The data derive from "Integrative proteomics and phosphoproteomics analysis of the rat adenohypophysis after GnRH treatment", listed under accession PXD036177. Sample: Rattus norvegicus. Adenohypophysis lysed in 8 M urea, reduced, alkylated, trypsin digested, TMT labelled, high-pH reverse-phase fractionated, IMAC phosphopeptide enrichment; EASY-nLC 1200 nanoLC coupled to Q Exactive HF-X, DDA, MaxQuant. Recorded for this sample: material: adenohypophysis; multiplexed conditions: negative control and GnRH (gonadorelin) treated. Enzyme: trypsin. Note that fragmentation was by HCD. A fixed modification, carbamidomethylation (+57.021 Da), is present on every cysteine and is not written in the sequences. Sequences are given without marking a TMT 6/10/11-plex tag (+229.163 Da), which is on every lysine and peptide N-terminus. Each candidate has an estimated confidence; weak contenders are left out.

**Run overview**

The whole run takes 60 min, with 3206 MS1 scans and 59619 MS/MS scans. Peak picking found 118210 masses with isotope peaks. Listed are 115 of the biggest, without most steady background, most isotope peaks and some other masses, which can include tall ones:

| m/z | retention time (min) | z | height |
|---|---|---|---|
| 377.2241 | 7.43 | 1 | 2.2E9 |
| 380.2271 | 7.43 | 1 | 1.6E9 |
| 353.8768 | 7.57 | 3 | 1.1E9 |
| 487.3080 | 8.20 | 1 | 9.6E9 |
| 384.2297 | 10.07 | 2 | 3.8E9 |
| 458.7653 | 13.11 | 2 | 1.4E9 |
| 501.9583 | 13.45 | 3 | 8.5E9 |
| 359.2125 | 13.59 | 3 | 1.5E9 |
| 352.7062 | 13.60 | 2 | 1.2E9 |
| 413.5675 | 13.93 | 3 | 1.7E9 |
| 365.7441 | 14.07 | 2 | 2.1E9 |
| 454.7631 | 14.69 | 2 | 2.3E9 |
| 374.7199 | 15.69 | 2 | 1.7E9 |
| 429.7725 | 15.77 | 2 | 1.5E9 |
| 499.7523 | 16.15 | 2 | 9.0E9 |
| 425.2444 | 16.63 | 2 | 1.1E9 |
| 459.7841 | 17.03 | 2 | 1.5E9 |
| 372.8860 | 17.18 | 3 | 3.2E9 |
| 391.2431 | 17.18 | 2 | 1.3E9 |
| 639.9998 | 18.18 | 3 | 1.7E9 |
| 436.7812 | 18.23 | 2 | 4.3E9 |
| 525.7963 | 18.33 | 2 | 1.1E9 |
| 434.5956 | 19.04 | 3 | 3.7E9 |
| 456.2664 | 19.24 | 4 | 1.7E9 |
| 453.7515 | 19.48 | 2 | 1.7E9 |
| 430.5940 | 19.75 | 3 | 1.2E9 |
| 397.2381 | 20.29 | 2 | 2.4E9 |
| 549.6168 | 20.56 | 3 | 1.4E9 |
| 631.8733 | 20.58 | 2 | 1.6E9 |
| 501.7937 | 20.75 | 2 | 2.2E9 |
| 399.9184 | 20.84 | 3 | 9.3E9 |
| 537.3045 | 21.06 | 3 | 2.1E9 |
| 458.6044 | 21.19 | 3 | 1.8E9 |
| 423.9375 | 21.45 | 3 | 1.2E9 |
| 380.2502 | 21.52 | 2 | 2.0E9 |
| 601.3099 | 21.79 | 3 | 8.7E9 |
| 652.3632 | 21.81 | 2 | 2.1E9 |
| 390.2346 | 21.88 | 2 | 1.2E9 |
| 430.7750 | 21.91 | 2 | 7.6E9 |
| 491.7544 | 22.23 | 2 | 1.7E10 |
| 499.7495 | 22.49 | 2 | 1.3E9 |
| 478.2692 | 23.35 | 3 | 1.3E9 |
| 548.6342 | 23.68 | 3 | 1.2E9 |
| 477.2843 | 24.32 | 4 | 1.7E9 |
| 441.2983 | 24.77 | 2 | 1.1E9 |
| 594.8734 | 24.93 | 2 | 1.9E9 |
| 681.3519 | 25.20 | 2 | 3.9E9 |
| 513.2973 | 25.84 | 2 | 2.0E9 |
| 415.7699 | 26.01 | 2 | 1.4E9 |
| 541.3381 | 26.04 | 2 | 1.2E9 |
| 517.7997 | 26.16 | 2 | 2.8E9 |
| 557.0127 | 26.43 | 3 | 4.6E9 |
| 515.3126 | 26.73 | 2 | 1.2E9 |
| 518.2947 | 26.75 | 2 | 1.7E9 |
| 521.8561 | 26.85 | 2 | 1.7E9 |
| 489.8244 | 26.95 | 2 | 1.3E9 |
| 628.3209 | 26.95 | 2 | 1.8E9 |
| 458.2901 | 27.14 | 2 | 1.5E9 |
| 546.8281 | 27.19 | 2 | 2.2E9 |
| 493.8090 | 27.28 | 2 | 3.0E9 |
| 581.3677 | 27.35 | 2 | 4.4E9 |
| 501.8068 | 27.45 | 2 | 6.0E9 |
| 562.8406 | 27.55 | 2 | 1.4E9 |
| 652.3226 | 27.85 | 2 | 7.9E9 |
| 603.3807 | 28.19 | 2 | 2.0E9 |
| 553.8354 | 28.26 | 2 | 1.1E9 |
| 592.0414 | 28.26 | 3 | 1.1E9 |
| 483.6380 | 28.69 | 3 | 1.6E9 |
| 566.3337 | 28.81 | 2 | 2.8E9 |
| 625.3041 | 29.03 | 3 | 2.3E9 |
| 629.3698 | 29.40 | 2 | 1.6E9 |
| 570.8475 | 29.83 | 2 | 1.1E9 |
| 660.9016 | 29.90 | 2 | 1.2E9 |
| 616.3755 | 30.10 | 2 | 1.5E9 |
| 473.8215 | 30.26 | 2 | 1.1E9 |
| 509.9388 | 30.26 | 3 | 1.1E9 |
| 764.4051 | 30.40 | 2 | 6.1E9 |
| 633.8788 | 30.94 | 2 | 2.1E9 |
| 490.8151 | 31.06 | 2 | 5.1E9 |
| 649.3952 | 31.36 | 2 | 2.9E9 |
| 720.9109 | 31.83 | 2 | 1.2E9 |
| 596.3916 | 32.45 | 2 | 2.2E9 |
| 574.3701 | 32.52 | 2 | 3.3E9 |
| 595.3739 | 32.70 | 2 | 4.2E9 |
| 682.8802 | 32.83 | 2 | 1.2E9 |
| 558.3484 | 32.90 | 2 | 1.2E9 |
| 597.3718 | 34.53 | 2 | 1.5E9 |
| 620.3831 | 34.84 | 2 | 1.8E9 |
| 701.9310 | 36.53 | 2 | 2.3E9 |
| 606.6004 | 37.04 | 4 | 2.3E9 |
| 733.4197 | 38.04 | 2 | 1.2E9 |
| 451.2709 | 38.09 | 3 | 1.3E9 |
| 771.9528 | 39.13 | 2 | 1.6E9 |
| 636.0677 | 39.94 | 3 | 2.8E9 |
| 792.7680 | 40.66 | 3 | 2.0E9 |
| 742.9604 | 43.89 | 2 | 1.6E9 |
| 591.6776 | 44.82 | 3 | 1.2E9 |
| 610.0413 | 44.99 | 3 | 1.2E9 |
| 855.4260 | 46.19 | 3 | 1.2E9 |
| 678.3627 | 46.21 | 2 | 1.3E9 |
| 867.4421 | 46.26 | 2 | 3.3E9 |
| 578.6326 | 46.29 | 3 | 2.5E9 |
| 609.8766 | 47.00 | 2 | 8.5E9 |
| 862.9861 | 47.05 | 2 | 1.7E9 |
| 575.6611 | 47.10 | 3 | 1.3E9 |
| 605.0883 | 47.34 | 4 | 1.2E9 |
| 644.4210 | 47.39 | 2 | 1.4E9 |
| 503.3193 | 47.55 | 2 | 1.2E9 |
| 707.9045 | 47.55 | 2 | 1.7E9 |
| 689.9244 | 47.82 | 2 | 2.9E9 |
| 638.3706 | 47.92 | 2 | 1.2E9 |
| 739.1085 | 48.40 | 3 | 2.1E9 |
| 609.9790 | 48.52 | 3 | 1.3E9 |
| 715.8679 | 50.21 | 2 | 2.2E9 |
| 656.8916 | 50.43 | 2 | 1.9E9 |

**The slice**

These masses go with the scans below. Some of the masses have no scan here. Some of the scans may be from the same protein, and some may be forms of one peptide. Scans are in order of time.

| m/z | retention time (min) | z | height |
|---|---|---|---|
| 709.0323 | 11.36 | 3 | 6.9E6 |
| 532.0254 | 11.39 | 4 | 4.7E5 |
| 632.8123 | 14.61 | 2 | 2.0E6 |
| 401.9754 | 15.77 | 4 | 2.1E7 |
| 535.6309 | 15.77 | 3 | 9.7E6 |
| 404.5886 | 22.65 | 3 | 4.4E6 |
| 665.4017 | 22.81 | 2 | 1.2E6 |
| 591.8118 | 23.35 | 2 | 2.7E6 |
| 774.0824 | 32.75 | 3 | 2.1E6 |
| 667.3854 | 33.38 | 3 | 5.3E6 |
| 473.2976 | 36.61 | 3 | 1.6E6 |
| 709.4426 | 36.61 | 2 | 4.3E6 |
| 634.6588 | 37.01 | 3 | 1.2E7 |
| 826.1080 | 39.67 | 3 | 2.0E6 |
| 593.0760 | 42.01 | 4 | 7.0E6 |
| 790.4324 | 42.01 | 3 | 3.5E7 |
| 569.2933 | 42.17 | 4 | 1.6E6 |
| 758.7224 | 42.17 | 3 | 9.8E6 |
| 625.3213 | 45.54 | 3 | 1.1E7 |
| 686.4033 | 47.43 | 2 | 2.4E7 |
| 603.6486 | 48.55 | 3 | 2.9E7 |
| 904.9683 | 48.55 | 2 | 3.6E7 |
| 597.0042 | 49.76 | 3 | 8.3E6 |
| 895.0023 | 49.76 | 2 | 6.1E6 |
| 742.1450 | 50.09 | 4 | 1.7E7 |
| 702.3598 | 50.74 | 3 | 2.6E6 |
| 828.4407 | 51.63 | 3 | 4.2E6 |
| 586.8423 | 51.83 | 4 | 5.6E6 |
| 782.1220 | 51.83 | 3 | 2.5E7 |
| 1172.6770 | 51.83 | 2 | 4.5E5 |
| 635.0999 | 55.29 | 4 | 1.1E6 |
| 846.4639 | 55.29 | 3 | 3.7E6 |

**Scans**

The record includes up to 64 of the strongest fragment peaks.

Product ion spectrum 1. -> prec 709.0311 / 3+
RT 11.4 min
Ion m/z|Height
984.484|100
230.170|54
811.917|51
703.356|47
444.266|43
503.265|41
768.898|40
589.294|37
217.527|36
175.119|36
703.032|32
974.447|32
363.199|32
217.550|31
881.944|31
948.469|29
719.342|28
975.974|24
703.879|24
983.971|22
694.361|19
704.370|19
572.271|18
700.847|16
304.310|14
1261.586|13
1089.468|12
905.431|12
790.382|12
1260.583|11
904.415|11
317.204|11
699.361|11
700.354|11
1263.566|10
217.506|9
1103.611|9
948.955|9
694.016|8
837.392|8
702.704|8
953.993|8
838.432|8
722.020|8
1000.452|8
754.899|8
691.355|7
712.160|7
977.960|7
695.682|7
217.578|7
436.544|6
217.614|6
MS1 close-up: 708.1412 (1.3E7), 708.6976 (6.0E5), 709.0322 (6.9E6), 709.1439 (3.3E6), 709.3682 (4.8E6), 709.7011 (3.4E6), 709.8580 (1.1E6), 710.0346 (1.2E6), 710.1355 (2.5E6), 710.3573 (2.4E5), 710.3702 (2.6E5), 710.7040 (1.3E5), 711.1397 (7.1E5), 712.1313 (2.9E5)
Fragment annotation: y1 175.119 | y3 363.199 | y5 589.294 | y11 2+ 703.879 | y13 2+ 811.917 | b1 317.204 | b3 503.265 | b5 719.342 | b6 790.382 | b7 904.415 | b11 2+ 768.898 | b13 2+ 881.944 | b15 2+ 975.974 | y5-NH3 572.271 | y8-NH3 1103.611 | prec-H2O 3+ 703.032 | prec-NH3 3+ 703.356 | whole tag 230.170
Likeliest peptide: SADSEANTSSKPESTR (0.99)
From: General transcription factor 3C polypeptide 1 (Gtf3c1, Q63505)

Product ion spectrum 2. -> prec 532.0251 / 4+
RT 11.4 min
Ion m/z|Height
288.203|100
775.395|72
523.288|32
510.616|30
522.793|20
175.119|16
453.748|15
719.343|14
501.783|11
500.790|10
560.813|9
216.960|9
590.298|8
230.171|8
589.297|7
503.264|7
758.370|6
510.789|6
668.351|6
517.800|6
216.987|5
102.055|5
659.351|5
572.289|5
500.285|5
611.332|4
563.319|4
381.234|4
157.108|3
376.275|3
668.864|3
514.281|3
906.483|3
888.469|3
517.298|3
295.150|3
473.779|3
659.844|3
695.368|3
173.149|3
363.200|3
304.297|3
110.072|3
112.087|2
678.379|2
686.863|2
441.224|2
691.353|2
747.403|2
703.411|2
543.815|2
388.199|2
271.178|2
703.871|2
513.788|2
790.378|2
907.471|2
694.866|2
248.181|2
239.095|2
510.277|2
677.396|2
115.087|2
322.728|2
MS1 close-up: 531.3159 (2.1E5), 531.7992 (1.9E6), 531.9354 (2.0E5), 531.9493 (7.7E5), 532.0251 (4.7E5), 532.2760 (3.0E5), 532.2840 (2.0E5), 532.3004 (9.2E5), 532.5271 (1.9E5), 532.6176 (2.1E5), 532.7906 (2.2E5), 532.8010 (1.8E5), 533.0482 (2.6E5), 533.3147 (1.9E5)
The same neutral mass as scan 1, in a different charge state and at about the same time. Shared peaks include that scan's b3, b5, b6, y1, y3, y5 and y11 2+.
Fragment annotation: y1 175.119 | y3 363.200 | y5 589.297 | y5 2+ 295.150 | y6 2+ 473.779 | y7 2+ 517.298 | y8 2+ 560.813 | y9 2+ 611.332 | y10 2+ 668.351 | y11 2+ 703.871 | b3 503.264 | b4 590.298 | b5 719.343 | b6 790.378 | y1-H2O 157.108 | y10-H2O 2+ 659.351 | y10-NH3 2+ 659.844 | y11-H2O 2+ 694.866 | y11-NH3 2+ 695.368 | b4-H2O 572.289 | imm(E) 102.055 | imm(R-NH3) 112.087 | whole tag 230.171
Likeliest peptide: SADSEANTSSKPESTR (0.99)
From: General transcription factor 3C polypeptide 1 (Gtf3c1, Q63505)

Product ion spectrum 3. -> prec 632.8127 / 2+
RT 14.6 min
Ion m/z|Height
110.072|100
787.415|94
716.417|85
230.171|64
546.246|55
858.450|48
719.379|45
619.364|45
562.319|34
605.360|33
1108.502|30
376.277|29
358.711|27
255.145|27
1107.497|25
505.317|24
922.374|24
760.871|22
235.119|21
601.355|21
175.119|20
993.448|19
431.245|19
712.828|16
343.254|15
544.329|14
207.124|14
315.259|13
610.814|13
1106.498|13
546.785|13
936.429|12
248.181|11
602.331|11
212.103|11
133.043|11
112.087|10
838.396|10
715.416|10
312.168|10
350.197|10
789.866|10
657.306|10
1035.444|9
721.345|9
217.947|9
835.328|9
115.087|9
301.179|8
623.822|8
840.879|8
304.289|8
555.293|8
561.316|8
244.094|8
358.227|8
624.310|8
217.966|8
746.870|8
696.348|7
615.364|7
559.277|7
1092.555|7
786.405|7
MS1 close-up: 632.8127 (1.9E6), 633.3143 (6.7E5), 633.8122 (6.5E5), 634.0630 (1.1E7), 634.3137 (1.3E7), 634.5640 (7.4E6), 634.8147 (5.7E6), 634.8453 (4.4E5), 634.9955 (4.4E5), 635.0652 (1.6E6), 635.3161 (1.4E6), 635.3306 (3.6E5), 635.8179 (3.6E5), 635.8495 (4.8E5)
Fragment annotation: y1 175.119 | y5 546.246 | y9 922.374 | b1 343.254 | b5 719.379 | b7 936.429 | b8 993.448 | y2-NH3 255.145 | y3-NH3 312.168 | a1 315.259 | imm(R-NH3) 112.087 | imm(C(cam)) 133.043 | whole tag 230.171
Likeliest peptide: LSSSDCGGPR (0.99)
From: Lutropin subunit beta (Lhb, P01230)

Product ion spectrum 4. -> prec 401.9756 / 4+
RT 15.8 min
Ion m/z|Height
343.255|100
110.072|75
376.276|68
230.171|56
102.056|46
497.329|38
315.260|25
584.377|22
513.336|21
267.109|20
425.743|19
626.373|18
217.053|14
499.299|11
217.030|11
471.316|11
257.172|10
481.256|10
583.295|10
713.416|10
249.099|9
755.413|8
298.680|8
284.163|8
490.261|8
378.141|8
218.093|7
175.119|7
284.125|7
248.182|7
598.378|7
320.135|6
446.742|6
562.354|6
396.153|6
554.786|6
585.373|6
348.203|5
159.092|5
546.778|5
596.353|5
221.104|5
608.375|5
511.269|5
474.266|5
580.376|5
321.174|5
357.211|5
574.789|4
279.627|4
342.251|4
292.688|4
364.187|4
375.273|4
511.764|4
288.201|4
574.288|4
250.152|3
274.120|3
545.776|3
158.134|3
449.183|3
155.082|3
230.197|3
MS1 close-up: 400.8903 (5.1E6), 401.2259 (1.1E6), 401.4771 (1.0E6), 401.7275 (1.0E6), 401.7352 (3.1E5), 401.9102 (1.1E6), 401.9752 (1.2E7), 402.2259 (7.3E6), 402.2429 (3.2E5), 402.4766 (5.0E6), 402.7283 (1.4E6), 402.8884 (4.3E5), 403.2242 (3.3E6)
Fragment annotation: y1 376.276 | y2 513.336 | y2 2+ 257.172 | y3 584.377 | y3 2+ 292.688 | y4 713.416 | y4 2+ 357.211 | y5 2+ 425.743 | y5 3+ 284.163 | y6 2+ 490.261 | y7 2+ 554.786 | y8 2+ 583.295 | b1 343.255 | b3 497.329 | b4 626.373 | b5 755.413 | b6 2+ 446.742 | b7 2+ 511.269 | b8 2+ 546.778 | y4-H2O 2+ 348.203 | y6-H2O 2+ 481.256 | y7-H2O 2+ 545.776 | y8-H2O 2+ 574.288 | y8-NH3 2+ 574.789 | a1 315.260 | a4 598.378 | int(PG) 155.082 | int(EH-H2O) 249.099 | int(EH) 267.109 | int(PGE) 284.125 | int(EEH-H2O) 378.141 | int(EEH) 396.153 | imm(E) 102.056 | imm(H) 110.072 | whole tag 230.171
Likeliest peptide: IPGEEHEAHK (0.99)
From: Transcriptional regulator ATRX (Atrx, A0A8I6GFB1)

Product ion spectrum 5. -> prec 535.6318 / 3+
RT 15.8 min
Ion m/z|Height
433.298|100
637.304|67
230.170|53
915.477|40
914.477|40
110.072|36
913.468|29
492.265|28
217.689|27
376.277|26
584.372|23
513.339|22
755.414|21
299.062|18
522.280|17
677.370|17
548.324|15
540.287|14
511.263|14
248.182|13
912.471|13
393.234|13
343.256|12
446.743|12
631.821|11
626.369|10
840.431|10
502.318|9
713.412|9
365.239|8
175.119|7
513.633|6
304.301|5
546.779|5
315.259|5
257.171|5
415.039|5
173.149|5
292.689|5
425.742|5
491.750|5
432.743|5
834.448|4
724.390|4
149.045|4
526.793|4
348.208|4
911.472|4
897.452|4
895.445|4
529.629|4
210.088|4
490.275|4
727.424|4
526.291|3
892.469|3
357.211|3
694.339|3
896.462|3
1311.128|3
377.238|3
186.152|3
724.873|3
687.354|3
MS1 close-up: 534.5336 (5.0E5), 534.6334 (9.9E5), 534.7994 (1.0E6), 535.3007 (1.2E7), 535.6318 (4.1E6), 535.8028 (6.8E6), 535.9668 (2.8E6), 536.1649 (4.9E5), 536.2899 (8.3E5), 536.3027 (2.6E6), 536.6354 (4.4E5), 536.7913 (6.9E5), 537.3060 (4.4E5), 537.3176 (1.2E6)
Same neutral mass as scan 4, at another charge and at about the same time. Shared peaks include scan 4's y1, y2, y2 2+, y3, y3 2+, y4, y4 2+ and y5 2+.
Fragment annotation: y1 376.277 | y2 513.339 | y2 2+ 257.171 | y3 584.372 | y3 2+ 292.689 | y4 713.412 | y4 2+ 357.211 | y5 2+ 425.742 | y9 2+ 631.821 | b1 343.256 | b4 626.369 | b5 755.414 | b6 892.469 | b6 2+ 446.743 | b7 2+ 511.263 | b8 2+ 546.779 | y4-H2O 2+ 348.208 | a1 315.259 | a5 727.424 | prec-H2O 3+ 529.629 | imm(H) 110.072 | whole tag 230.170
Likeliest peptide: IPGEEHEAHK (0.99)
From: Transcriptional regulator ATRX (Atrx, A0A8I6GFB1)

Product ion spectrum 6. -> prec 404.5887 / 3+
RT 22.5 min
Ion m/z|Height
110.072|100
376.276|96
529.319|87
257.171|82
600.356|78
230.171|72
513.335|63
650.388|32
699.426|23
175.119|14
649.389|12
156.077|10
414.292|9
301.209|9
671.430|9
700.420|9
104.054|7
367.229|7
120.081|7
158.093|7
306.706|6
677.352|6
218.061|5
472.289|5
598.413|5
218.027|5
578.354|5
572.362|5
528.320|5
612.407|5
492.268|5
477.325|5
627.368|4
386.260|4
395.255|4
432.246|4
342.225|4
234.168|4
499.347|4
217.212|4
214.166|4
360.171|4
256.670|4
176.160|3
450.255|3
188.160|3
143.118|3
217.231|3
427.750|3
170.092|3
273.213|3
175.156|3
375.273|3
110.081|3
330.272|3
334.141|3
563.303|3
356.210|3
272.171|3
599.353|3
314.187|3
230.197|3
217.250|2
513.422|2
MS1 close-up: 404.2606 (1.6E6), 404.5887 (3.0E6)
Fragment annotation: y1 376.276 | y2 513.335 | y2 2+ 257.171 | y3 612.407 | y3 2+ 306.706 | y4 2+ 342.225 | b1 301.209 | b2 414.292 | b3 529.319 | b4 600.356 | b5 699.426 | a1 273.213 | a4 572.362 | a5 671.430 | imm(H) 110.072 | whole tag 230.171
Likeliest peptide: ALDAVHK (0.98)
From: Transcriptional regulator ATRX (Atrx, A0A8I6GFB1)

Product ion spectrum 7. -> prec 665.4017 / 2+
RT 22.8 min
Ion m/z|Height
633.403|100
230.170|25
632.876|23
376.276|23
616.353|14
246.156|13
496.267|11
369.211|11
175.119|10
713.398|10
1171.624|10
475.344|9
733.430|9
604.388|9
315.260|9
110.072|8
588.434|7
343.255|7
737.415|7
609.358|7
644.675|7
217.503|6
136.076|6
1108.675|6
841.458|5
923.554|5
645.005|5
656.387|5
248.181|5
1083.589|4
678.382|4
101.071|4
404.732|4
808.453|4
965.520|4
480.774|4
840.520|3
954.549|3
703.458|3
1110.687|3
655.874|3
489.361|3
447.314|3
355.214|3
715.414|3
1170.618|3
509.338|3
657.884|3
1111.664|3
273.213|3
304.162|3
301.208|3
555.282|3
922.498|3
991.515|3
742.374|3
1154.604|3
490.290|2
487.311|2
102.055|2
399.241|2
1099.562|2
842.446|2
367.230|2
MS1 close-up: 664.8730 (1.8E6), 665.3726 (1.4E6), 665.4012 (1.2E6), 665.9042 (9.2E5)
Fragment annotation: y1 376.276 | y2 489.361 | y3 588.434 | y4 703.458 | y5 840.520 | b1 343.255 | b2 490.290 | b4 742.374 | b5 841.458 | y6-CH4SO 923.554 | b4-CH4SO 678.382 | a1 315.260 | prec-CH4SO 2+ 633.403 | imm(H) 110.072 | whole tag 230.170
Likeliest peptide: IM[Oxidation]HDVIK (0.99)
From: Syntaxin-binding protein 1 (Stxbp1, P61765)
Likely co-fragmented peptide: GTVEPQLEAR, charge 2, m/z 664.87; its peaks: y1 175.119 | y2 246.156 | b3 487.311 | b4 616.353 | y6 713.398 | b7 954.549 | b8 1083.589

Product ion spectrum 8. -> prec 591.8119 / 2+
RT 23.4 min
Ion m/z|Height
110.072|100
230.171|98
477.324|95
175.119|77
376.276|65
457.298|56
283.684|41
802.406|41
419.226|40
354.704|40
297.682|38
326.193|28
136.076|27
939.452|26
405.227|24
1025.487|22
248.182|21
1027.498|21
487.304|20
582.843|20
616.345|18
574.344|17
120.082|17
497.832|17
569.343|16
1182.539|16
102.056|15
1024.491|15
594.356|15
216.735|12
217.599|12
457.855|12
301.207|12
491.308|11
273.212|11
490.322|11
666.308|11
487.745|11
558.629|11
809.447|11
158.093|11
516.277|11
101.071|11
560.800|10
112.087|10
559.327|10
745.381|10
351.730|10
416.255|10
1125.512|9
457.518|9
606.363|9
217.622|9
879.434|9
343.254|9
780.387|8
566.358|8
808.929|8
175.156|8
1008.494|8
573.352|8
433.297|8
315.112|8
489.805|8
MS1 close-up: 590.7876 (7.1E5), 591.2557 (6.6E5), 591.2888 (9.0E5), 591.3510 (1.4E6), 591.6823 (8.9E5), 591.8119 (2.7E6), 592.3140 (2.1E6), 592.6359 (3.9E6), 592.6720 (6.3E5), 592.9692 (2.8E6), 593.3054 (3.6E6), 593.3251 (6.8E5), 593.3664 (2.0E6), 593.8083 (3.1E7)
Fragment annotation: y1 175.119 | b1 301.207 | b5 780.387 | b7 1008.494 | y1-NH3 158.093 | a1 273.212 | a3 491.308 | imm(E) 102.056 | imm(R-NH3) 112.087 | imm(F) 120.082 | whole tag 230.171
Likeliest peptide: AFACTVER (0.25)
From: Carbohydrate deacetylase (Ydjc, G3V683), if the peptide is right

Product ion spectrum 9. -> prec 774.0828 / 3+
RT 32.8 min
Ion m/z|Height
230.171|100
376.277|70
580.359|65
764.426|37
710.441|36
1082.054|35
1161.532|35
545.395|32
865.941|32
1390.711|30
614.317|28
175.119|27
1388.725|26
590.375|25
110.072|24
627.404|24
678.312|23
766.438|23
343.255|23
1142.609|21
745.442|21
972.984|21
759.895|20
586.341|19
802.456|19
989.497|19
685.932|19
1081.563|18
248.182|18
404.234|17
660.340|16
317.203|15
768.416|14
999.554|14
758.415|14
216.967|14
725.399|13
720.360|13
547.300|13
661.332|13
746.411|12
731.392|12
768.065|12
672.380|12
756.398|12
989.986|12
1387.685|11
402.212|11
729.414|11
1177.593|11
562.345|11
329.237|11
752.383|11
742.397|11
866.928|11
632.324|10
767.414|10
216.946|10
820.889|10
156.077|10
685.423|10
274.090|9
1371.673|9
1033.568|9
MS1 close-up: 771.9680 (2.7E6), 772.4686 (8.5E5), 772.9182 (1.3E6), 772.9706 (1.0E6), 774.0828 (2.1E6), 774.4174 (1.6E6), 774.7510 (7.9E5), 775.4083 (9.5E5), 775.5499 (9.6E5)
Fragment annotation: y1 376.277 | y3 590.375 | y5 802.456 | y6 2+ 580.359 | b1 343.255 | b3 632.324 | b4 731.392 | b6 989.497 | b8 1161.532 | b9 2+ 759.895 | b11 2+ 865.941 | b13 2+ 972.984 | b3-H2O 614.317 | prec-H2O 3+ 768.065 | prec-NH3 3+ 768.416 | whole tag 230.171
Likeliest peptide: ICEVEEGDKPDVDK (0.99)
From: Retinaldehyde dehydrogenase 3 (Aldh1a3, Q8K4D8)

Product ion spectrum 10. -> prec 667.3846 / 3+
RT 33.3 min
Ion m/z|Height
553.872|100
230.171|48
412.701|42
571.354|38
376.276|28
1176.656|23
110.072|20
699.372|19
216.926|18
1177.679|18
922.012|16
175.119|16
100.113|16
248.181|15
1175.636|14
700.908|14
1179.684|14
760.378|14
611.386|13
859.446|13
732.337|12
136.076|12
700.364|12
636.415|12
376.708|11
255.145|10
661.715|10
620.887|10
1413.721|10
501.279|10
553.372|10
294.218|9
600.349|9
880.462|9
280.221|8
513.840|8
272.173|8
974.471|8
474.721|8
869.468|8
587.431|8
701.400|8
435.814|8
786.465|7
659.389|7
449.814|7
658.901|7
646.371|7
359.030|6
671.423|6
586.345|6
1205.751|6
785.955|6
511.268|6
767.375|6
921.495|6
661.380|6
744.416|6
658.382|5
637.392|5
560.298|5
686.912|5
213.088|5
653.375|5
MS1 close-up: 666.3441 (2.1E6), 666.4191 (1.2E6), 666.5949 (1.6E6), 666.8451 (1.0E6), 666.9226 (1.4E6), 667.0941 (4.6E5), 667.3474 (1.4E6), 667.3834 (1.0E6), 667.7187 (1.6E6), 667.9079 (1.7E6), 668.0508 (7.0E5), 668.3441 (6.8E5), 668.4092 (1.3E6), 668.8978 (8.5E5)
Fragment annotation: y1 175.119 | y2 272.173 | y5 501.279 | y6 600.349 | y7 760.378 | y8 859.446 | y9 974.471 | y13 1413.721 | b1 587.431 | b1 2+ 294.218 | b4 2+ 449.814 | b5 2+ 513.840 | b6 2+ 571.354 | b7 2+ 620.887 | b8 2+ 700.908 | b10 2+ 785.955 | y2-NH3 255.145 | prec-H2O 3+ 661.380 | prec-NH3 3+ 661.715 | whole tag 230.171
Likeliest peptide: KPTLQDVCVAASPR (0.99)
From: General transcription factor 3C polypeptide 1 (Gtf3c1, Q63505)

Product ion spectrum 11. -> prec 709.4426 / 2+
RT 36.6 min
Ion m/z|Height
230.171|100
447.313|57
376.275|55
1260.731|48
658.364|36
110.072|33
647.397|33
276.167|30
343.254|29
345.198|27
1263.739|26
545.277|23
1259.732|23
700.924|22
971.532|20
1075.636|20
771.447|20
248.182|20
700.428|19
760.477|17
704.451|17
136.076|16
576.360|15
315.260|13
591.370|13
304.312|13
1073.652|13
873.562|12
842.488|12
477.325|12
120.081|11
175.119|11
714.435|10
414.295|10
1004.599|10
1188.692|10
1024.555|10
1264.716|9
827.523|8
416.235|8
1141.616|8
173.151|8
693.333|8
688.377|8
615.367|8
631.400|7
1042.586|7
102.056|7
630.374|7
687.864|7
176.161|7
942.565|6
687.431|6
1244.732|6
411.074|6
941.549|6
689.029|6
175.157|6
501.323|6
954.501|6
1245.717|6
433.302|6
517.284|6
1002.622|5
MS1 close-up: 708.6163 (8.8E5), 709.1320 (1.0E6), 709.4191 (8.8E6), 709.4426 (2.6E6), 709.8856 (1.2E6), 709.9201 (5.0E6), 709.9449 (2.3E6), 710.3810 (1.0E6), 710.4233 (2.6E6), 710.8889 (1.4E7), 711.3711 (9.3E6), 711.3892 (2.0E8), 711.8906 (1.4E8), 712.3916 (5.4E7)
Fragment annotation: y1 376.275 | y2 477.325 | y3 591.370 | y4 704.451 | y7 1004.599 | y8 1075.636 | b1 343.254 | b2 414.295 | b3 501.323 | b4 615.367 | b5 714.435 | b6 827.523 | b7 941.549 | y4-NH3 687.431 | a1 315.260 | prec-H2O 2+ 700.428 | prec-NH3 2+ 700.924 | whole tag 230.171
Likeliest peptide: IASNVLNTK (0.99)
From: General transcription factor 3C polypeptide 1 (Gtf3c1, Q63505)

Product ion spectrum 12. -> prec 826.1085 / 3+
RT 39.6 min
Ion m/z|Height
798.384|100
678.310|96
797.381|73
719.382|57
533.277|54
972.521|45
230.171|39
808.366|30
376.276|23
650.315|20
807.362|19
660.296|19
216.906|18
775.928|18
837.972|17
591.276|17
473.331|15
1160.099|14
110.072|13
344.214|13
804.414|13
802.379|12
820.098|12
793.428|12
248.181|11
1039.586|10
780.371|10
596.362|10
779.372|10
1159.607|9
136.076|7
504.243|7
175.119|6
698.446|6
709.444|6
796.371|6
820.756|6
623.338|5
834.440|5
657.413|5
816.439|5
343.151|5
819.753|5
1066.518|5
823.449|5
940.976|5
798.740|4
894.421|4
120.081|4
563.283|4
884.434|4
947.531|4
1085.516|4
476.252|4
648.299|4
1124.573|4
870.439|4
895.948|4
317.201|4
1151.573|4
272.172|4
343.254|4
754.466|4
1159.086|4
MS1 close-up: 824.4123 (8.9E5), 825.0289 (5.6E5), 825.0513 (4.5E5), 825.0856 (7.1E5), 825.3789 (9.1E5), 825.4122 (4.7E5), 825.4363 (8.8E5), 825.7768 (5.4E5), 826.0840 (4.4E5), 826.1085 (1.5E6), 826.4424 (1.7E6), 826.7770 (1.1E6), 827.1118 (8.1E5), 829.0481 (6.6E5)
Fragment annotation: nothing assigned
Likeliest peptide: no confident match

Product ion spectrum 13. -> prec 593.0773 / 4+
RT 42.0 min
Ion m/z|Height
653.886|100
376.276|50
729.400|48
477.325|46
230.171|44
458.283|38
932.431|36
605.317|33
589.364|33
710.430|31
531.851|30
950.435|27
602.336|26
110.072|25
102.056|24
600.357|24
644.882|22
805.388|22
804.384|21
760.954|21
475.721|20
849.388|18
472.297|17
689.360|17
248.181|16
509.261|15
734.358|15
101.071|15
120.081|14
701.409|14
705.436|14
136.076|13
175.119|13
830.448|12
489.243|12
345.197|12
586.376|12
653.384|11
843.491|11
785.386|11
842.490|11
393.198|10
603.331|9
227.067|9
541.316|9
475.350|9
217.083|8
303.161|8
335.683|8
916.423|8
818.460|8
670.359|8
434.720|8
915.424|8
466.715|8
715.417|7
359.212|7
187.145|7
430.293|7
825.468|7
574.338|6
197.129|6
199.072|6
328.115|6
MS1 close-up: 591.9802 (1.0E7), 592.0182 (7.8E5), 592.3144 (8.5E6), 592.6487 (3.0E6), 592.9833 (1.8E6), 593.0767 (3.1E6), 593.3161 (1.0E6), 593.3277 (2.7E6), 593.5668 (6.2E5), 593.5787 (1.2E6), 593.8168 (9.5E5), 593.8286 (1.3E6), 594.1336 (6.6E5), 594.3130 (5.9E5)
Fragment annotation: y1 376.276 | y2 477.325 | y4 705.436 | y5 2+ 531.851 | y6 2+ 589.364 | y7 2+ 653.886 | y8 2+ 710.430 | y9 2+ 760.954 | y10 2+ 818.460 | b1 345.197 | b2 458.283 | b3 605.317 | b4 734.358 | b5 849.388 | b6 950.435 | y3-H2O 574.338 | y7-H2O 2+ 644.882 | b3-CH4SO 541.316 | b4-CH4SO 670.359 | b5-CH4SO 785.386 | b6-H2O 932.431 | int(DT-H2O) 199.072 | int(DT) 217.083 | int(DKL) 586.376 | int(EDK) 602.336 | int(DKLD) 701.409 | int(IEDK) 715.417 | imm(E) 102.056 | whole tag 230.171
Likeliest peptide: DIM[Oxidation]EDTIEDKLDTK (0.99)
From: Syntaxin-binding protein 1 (Stxbp1, P61765)

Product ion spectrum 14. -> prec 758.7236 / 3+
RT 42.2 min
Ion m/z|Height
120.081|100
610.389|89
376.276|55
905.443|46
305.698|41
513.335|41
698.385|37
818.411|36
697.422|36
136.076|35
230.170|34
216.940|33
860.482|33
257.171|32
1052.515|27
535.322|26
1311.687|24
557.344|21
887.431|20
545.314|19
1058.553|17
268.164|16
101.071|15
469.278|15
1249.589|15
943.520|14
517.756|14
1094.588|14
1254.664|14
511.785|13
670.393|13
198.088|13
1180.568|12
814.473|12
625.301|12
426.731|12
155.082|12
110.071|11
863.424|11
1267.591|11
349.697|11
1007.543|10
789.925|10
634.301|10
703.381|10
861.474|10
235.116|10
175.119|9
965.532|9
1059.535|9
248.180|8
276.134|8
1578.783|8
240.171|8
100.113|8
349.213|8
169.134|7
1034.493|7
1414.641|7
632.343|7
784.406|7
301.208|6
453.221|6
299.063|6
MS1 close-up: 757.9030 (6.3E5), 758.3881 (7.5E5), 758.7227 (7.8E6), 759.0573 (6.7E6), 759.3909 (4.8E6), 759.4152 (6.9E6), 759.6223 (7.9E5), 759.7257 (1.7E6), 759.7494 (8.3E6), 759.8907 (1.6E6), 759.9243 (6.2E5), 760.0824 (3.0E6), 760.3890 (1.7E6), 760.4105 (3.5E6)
Fragment annotation: y1 376.276 | y2 513.335 | y2 2+ 257.171 | y3 610.389 | y3 2+ 305.698 | y4 697.422 | y4 2+ 349.213 | y5 860.482 | y6 1007.543 | y7 1094.588 | b3 545.314 | b4 632.343 | b5 703.381 | b6 818.411 | b7 905.443 | b8 1052.515 | b9 1180.568 | b10 1267.591 | b7-H2O 887.431 | b8-H2O 1034.493 | b10-H2O 1249.589 | int(FQ) 276.134 | imm(Q) 101.071 | imm(H) 110.071 | imm(F) 120.081 | imm(Y) 136.076 | whole tag 230.170
Likeliest peptide: SLDSADSFQSFYSPHK (0.99)
From: Syntaxin-binding protein 1 (Stxbp1, P61765)

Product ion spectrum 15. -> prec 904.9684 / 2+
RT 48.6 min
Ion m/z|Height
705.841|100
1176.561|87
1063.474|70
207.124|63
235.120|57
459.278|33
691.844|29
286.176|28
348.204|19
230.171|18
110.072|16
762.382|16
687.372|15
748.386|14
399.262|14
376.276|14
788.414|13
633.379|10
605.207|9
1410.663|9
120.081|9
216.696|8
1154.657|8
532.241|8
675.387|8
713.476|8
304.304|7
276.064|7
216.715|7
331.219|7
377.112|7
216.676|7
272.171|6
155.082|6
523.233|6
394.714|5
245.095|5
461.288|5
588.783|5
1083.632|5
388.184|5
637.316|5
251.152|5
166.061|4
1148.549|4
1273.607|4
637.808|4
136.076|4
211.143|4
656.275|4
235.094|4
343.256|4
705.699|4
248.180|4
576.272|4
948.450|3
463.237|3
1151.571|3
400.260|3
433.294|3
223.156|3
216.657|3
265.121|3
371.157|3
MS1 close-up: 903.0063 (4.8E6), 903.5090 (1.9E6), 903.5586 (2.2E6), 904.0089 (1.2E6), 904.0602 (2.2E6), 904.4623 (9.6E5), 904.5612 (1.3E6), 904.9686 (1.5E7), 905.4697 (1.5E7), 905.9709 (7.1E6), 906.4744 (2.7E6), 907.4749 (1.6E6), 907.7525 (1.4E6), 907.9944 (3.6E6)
Fragment annotation: y3 286.176 | y4 399.262 | y6 633.379 | b1 331.219 | b2 459.278 | b4 687.372 | b5 788.414 | b6 948.450 | b7 1063.474 | b8 1176.561 | b9 1273.607 | b10 1410.663 | b10 2+ 705.841 | b11 2+ 762.382 | int(PG) 155.082 | int(PH-CO) 207.124 | int(LP) 211.143 | int(HL-CO) 223.156 | int(PH) 235.120 | int(HL) 251.152 | int(CD) 276.064 | int(LPH) 348.204 | int(TCD) 377.112 | int(LPHL) 461.288 | int(PMTCD) 605.207 | imm(H) 110.072 | whole tag 230.171
Likeliest peptide: TQPMTCDLPHLPGL (0.99)
From: Lutropin subunit beta (Lhb, P01230)

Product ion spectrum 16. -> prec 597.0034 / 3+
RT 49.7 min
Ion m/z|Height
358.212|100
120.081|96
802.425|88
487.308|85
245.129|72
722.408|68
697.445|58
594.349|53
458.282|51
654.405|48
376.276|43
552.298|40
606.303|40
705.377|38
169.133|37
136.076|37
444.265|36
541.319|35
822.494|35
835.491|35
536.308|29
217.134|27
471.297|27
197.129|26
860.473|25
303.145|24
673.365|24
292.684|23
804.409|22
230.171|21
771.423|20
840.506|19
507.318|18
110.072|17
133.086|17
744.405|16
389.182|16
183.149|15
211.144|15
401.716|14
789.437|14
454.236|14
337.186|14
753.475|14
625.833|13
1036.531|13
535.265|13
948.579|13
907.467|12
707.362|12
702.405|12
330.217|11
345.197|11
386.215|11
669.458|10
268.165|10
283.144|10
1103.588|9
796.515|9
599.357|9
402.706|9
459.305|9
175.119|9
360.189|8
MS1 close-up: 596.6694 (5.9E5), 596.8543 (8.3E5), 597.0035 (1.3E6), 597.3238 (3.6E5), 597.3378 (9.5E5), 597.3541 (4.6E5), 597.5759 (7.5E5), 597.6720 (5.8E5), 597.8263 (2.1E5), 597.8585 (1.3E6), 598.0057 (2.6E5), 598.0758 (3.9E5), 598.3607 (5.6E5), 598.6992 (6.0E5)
Fragment annotation: y1 175.119 | y4 535.265 | y5 606.303 | y6 705.377 | y7 802.425 | y7 2+ 401.716 | y9 1036.531 | y12 2+ 673.365 | b2 444.265 | b3 541.319 | b4 654.405 | b5 753.475 | b6 840.506 | b6-H2O 822.494 | int(PVA) 268.165 | imm(F) 120.081 | whole tag 230.171
Likeliest peptide: VDPIVSFPVALSCR (0.99)
From: Lutropin subunit beta (Lhb, P01230)

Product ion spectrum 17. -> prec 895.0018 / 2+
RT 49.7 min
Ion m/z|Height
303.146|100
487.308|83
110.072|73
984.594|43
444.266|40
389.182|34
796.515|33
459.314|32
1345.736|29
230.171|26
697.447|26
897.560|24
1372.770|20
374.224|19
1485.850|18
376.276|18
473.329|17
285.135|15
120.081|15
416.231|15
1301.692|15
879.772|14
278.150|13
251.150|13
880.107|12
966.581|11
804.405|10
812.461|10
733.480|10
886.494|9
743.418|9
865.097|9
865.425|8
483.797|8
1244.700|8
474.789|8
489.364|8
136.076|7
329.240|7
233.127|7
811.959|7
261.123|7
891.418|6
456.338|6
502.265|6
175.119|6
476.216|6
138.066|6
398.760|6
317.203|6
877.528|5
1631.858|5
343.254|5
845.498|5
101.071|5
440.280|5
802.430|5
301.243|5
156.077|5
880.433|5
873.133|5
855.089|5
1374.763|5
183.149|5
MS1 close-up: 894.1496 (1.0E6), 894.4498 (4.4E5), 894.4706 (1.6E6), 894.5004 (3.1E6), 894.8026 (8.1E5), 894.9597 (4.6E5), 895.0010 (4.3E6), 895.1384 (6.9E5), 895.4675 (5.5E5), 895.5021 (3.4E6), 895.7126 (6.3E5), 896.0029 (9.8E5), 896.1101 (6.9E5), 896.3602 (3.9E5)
Fragment annotation: y1 175.119 | y7 802.430 | y12 1345.736 | b1 329.240 | b2 444.266 | a1 301.243 | prec-NH3 2+ 886.494 | imm(F) 120.081 | whole tag 230.171
Likeliest peptide: VDPIVSFPVALSCR (0.45)
From: Lutropin subunit beta (Lhb, P01230), if the peptide is right

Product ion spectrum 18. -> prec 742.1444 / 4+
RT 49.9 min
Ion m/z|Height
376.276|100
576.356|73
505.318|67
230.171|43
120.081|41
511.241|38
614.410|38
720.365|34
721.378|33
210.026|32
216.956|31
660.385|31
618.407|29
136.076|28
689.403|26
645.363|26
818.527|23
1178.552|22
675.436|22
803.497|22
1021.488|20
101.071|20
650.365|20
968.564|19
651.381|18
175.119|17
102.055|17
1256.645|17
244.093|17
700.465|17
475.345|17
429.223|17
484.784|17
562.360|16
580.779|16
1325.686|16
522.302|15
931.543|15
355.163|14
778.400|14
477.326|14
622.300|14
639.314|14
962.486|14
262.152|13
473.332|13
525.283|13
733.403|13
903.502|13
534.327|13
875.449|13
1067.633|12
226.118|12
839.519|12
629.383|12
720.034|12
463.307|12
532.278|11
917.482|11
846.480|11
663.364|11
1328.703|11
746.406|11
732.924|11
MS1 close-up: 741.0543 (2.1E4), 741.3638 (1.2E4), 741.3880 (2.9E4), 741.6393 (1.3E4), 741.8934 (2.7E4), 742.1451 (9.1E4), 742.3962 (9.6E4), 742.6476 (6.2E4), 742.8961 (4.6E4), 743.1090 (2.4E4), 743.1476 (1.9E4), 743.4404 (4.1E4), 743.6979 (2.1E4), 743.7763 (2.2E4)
Fragment annotation: y1 376.276 | y2 505.318 | y3 576.356 | y4 675.436 | y5 803.497 | y6 931.543 | b3 532.278 | b4 645.363 | b5 746.406 | b6 875.449 | b7 962.486 | b9 1178.552 | imm(Q) 101.071 | imm(E) 102.055 | whole tag 230.171
Likeliest peptide: GNMITESSEVVAVCQSLQQVAEK (0.99)
From: MMS19 nucleotide excision repair protein (Mms19, M0R6T4)

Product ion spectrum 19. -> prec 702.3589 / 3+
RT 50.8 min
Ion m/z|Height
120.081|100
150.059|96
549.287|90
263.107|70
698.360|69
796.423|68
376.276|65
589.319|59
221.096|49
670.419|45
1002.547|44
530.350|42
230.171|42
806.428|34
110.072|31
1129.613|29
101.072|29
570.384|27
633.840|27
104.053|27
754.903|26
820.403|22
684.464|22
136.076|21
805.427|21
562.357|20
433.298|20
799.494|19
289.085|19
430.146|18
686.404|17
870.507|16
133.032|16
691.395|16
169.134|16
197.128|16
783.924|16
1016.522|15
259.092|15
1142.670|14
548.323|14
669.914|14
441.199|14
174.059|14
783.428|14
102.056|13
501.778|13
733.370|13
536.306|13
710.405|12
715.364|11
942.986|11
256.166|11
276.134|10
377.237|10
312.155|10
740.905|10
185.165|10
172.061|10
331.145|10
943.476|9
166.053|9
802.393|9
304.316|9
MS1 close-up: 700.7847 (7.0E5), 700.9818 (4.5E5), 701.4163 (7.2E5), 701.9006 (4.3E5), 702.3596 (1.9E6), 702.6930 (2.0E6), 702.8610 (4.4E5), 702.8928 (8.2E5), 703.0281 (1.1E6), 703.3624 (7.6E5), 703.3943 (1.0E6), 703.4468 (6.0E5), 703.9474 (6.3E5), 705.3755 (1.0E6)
Fragment annotation: y1 150.059 | y2 221.096 | b3 549.287 | b5 733.370 | b6 820.403 | b8 1016.522 | b9 1129.613 | b10 2+ 633.840 | b11 2+ 698.360 | b12 2+ 754.903 | b13 2+ 805.427 | b15 2+ 942.986 | y3-H2O 331.145 | b5-H2O 715.364 | b6-H2O 802.393 | b13-H2O 2+ 796.423 | int(PV-CO) 169.134 | int(PV) 197.128 | int(FQ) 276.134 | imm(Q) 101.072 | imm(E) 102.056 | imm(M) 104.053 | imm(H) 110.072 | imm(F) 120.081 | whole tag 230.171
Likeliest peptide: GFDPSSPVLHELTFQAM (0.99)
From: Syntaxin-binding protein 1 (Stxbp1, P61765)

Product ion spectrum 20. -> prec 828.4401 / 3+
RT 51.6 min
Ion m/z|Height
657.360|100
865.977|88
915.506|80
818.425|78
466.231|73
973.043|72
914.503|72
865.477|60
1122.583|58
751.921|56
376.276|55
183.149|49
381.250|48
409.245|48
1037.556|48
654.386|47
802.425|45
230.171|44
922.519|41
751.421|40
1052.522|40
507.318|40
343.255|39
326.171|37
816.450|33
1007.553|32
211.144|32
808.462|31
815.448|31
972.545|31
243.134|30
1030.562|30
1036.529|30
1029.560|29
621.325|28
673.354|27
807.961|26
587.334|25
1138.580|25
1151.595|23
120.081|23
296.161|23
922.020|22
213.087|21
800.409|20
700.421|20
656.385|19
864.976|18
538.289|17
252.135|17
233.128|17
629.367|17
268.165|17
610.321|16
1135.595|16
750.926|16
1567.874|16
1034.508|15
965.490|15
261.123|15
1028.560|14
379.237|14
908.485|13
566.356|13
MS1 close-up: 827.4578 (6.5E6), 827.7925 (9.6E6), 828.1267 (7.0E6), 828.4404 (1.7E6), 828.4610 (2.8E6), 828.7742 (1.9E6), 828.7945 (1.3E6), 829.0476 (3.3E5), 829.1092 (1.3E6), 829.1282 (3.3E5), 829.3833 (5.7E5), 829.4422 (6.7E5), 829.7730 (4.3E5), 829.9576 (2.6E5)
Fragment annotation: y7 818.425 | y8 965.490 | y9 1052.522 | y10 1151.595 | b1 343.255 | b4 657.360 | b7 908.485 | b8 1007.553 | b9 1122.583 | y7-H2O 800.409 | y9-H2O 1034.508 | a4 629.367 | int(PPG) 252.135 | int(DPI) 326.171 | int(PPGVD) 466.231 | imm(F) 120.081 | whole tag 230.171
Likeliest peptide: LPGCPPGVDPIVSFP[Oxidation]VALSCR (0.35)
From: Lutropin subunit beta (Lhb, P01230), if the peptide is right

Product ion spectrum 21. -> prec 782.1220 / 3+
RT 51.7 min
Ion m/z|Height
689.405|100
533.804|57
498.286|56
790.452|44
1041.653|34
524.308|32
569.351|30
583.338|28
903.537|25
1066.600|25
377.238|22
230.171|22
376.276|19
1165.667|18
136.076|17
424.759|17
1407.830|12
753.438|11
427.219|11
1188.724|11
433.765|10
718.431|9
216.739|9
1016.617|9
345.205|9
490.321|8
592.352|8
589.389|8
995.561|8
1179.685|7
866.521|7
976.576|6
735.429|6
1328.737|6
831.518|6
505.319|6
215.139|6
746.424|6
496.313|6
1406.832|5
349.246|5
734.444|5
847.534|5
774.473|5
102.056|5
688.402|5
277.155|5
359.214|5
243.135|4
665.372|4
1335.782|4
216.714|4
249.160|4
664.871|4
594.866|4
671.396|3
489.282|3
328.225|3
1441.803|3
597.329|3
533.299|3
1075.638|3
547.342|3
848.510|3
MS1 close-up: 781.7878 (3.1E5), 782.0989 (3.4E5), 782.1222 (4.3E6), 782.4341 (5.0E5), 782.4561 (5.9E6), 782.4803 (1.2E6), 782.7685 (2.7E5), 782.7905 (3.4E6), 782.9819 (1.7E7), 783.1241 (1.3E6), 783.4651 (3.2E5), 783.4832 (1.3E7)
Fragment annotation: y1 376.276 | y2 505.319 | y3 592.352 | y4 689.405 | y4 2+ 345.205 | y5 790.452 | y6 903.537 | y7 1016.617 | y8 1179.685 | b1 359.214 | b3 569.351 | b5 753.438 | b6 866.521 | b7 995.561 | b8 1066.600 | b9 1165.667 | b10 1328.737 | y4-H2O 671.396 | b5-H2O 735.429 | b6-H2O 848.510 | int(IT) 215.139 | int(LE) 243.135 | int(YL-CO) 249.160 | int(YL) 277.155 | int(LIT) 328.225 | int(PSLE) 427.219 | int(PSLEAV) 597.329 | imm(E) 102.056 | imm(Y) 136.076 | whole tag 230.171
Likeliest peptide: EPLPSLEAVYLITPSEK (0.99)
From: Syntaxin-binding protein 1 (Stxbp1, P61765)

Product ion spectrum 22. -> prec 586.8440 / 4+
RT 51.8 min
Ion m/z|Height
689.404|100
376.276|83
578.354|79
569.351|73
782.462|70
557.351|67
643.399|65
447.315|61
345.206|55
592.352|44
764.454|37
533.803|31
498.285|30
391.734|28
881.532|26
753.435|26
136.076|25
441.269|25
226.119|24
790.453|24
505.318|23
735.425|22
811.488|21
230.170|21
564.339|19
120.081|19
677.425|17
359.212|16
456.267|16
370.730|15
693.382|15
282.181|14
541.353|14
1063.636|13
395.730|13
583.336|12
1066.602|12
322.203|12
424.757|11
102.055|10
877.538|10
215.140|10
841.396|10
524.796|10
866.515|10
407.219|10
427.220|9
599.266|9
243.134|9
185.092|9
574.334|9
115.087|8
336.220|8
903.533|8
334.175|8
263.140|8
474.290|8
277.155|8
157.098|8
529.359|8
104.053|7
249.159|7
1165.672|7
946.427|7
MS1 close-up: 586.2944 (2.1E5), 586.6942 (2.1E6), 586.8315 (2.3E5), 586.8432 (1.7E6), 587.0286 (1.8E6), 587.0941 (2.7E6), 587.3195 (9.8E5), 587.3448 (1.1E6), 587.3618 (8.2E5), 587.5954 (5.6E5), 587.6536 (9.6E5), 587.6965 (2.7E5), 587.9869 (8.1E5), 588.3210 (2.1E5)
The same neutral mass as scan 21, in a different charge state and at about the same time. The peaks in common include scan 21's b9, y1, y2, y3, y4, y4 2+, y5 and y6.
Fragment annotation: y1 376.276 | y2 505.318 | y3 592.352 | y4 689.404 | y4 2+ 345.206 | y5 790.453 | y5 2+ 395.730 | y6 903.533 | b1 359.212 | b2 456.267 | b3 569.351 | b5 753.435 | b6 866.515 | b8 1066.602 | b9 1165.672 | b5-H2O 735.425 | a3 541.353 | int(AVY) 334.175 | int(PSLE) 427.220 | imm(E) 102.055 | imm(Y) 136.076 | whole tag 230.170
Likeliest peptide: EPLPSLEAVYLITPSEK (0.99)
From: Syntaxin-binding protein 1 (Stxbp1, P61765)

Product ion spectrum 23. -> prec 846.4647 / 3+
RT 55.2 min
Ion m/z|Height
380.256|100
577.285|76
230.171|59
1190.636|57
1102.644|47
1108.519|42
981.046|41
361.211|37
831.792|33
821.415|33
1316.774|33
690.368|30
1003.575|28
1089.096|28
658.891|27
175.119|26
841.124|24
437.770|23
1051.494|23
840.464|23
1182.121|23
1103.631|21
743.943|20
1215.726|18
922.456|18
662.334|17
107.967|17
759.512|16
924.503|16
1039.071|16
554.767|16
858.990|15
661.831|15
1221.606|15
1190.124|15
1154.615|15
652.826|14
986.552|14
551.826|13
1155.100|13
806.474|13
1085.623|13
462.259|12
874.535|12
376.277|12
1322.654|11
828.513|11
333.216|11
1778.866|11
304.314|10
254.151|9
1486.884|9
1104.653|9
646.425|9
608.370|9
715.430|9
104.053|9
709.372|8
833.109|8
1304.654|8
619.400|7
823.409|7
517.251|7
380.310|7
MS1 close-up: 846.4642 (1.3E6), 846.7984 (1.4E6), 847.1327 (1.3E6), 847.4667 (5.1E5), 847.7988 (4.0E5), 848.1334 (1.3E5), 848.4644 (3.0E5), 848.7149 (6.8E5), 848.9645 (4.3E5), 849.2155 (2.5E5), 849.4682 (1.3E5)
Fragment annotation: y1 175.119 | y3 646.425 | y4 759.512 | y4 2+ 380.256 | y5 874.535 | y5 2+ 437.770 | y6 1003.575 | y7 1102.644 | y7 2+ 551.826 | y8 1215.726 | y8 2+ 608.370 | y9 1316.774 | y9 2+ 658.891 | y10 2+ 715.430 | y11 1486.884 | y11 2+ 743.943 | y13 2+ 858.990 | y14 2+ 924.503 | y15 2+ 981.046 | y17 2+ 1089.096 | b1 361.211 | b2 462.259 | b3 577.285 | b4 690.368 | b5 821.415 | b6 922.456 | b7 1051.494 | b8 1108.519 | b9 1221.606 | b10 1322.654 | b14 1778.866 | b17 2+ 1182.121 | y6-NH3 986.552 | y7-NH3 1085.623 | b10-H2O 1304.654 | a1 333.216 | prec-H2O 3+ 840.464 | imm(M) 104.053 | whole tag 230.171
Likeliest peptide: MTDIMTEGITIVEDINKR (0.99)
From: Syntaxin-binding protein 1 (Stxbp1, P61765)

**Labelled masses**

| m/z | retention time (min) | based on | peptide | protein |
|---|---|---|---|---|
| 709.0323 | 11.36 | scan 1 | SADSEANTSSKPESTR | Gtf3c1 |
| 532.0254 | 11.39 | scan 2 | SADSEANTSSKPESTR | Gtf3c1 |
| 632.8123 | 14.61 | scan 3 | LSSSDCGGPR | Lhb |
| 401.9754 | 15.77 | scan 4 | IPGEEHEAHK | Atrx |
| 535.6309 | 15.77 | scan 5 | IPGEEHEAHK | Atrx |
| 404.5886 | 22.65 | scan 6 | ALDAVHK | Atrx |
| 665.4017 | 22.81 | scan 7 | IM[Oxidation]HDVIK | Stxbp1 |
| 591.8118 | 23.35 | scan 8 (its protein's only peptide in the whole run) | AFACTVER (only a guess) | Ydjc, if the peptide is right (rests on one peptide) |
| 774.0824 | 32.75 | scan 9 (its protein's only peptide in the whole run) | ICEVEEGDKPDVDK | Aldh1a3 (rests on one peptide) |
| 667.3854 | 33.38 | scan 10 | KPTLQDVCVAASPR | Gtf3c1 |
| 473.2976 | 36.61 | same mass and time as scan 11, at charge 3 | IASNVLNTK | Gtf3c1 |
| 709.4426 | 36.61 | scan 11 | IASNVLNTK | Gtf3c1 |
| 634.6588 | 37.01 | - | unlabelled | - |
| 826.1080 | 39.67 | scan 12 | unlabelled | - |
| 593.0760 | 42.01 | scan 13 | DIM[Oxidation]EDTIEDKLDTK | Stxbp1 |
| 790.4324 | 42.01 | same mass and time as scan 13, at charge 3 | DIM[Oxidation]EDTIEDKLDTK | Stxbp1 |
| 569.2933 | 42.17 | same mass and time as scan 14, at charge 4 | SLDSADSFQSFYSPHK | Stxbp1 |
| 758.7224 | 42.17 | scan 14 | SLDSADSFQSFYSPHK | Stxbp1 |
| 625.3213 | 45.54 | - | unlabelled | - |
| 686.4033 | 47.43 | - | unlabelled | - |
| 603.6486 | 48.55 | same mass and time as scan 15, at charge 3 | TQPMTCDLPHLPGL | Lhb |
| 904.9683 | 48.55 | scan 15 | TQPMTCDLPHLPGL | Lhb |
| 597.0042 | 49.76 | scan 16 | VDPIVSFPVALSCR | Lhb |
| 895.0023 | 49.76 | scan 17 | VDPIVSFPVALSCR (only a guess) | Lhb, if the peptide is right |
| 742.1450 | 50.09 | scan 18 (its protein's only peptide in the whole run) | GNMITESSEVVAVCQSLQQVAEK | Mms19 (rests on one peptide) |
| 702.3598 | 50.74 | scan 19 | GFDPSSPVLHELTFQAM | Stxbp1 |
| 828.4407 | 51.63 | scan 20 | LPGCPPGVDPIVSFP[Oxidation]VALSCR (only a guess) | Lhb, if the peptide is right |
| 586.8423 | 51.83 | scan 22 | EPLPSLEAVYLITPSEK | Stxbp1 |
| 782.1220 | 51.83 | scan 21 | EPLPSLEAVYLITPSEK | Stxbp1 |
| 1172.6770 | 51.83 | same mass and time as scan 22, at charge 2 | EPLPSLEAVYLITPSEK | Stxbp1 |
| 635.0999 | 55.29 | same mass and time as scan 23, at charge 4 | MTDIMTEGITIVEDINKR | Stxbp1 |
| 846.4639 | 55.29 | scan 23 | MTDIMTEGITIVEDINKR | Stxbp1 |

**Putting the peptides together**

- Scans 1, 2, 10 and 11: 3 peptides of General transcription factor 3C polypeptide 1 (Gtf3c1, Q63505). These scans cover residues 747-762, 1271-1279 and 1882-1895 of its 2148 residues.
- Scans 3, 15 and 16: 3 peptides of Lutropin subunit beta (Lhb, P01230). These scans cover residues 96-109 and 115-138 of its 141 residues. Scans 17 and 20 may belong here too.
- Scans 4, 5 and 6: 2 peptides of Transcriptional regulator ATRX (Atrx, A0A8I6GFB1). These scans cover residues 418-424 and 473-482 of its 2471 residues.
- Scans 7, 13, 14, 19, 21, 22 and 23: 6 peptides of Syntaxin-binding protein 1 (Stxbp1, P61765). These scans cover residues 14-20, 47-64, 66-82, 146-161, 236-252 and 484-497 of its 594 residues.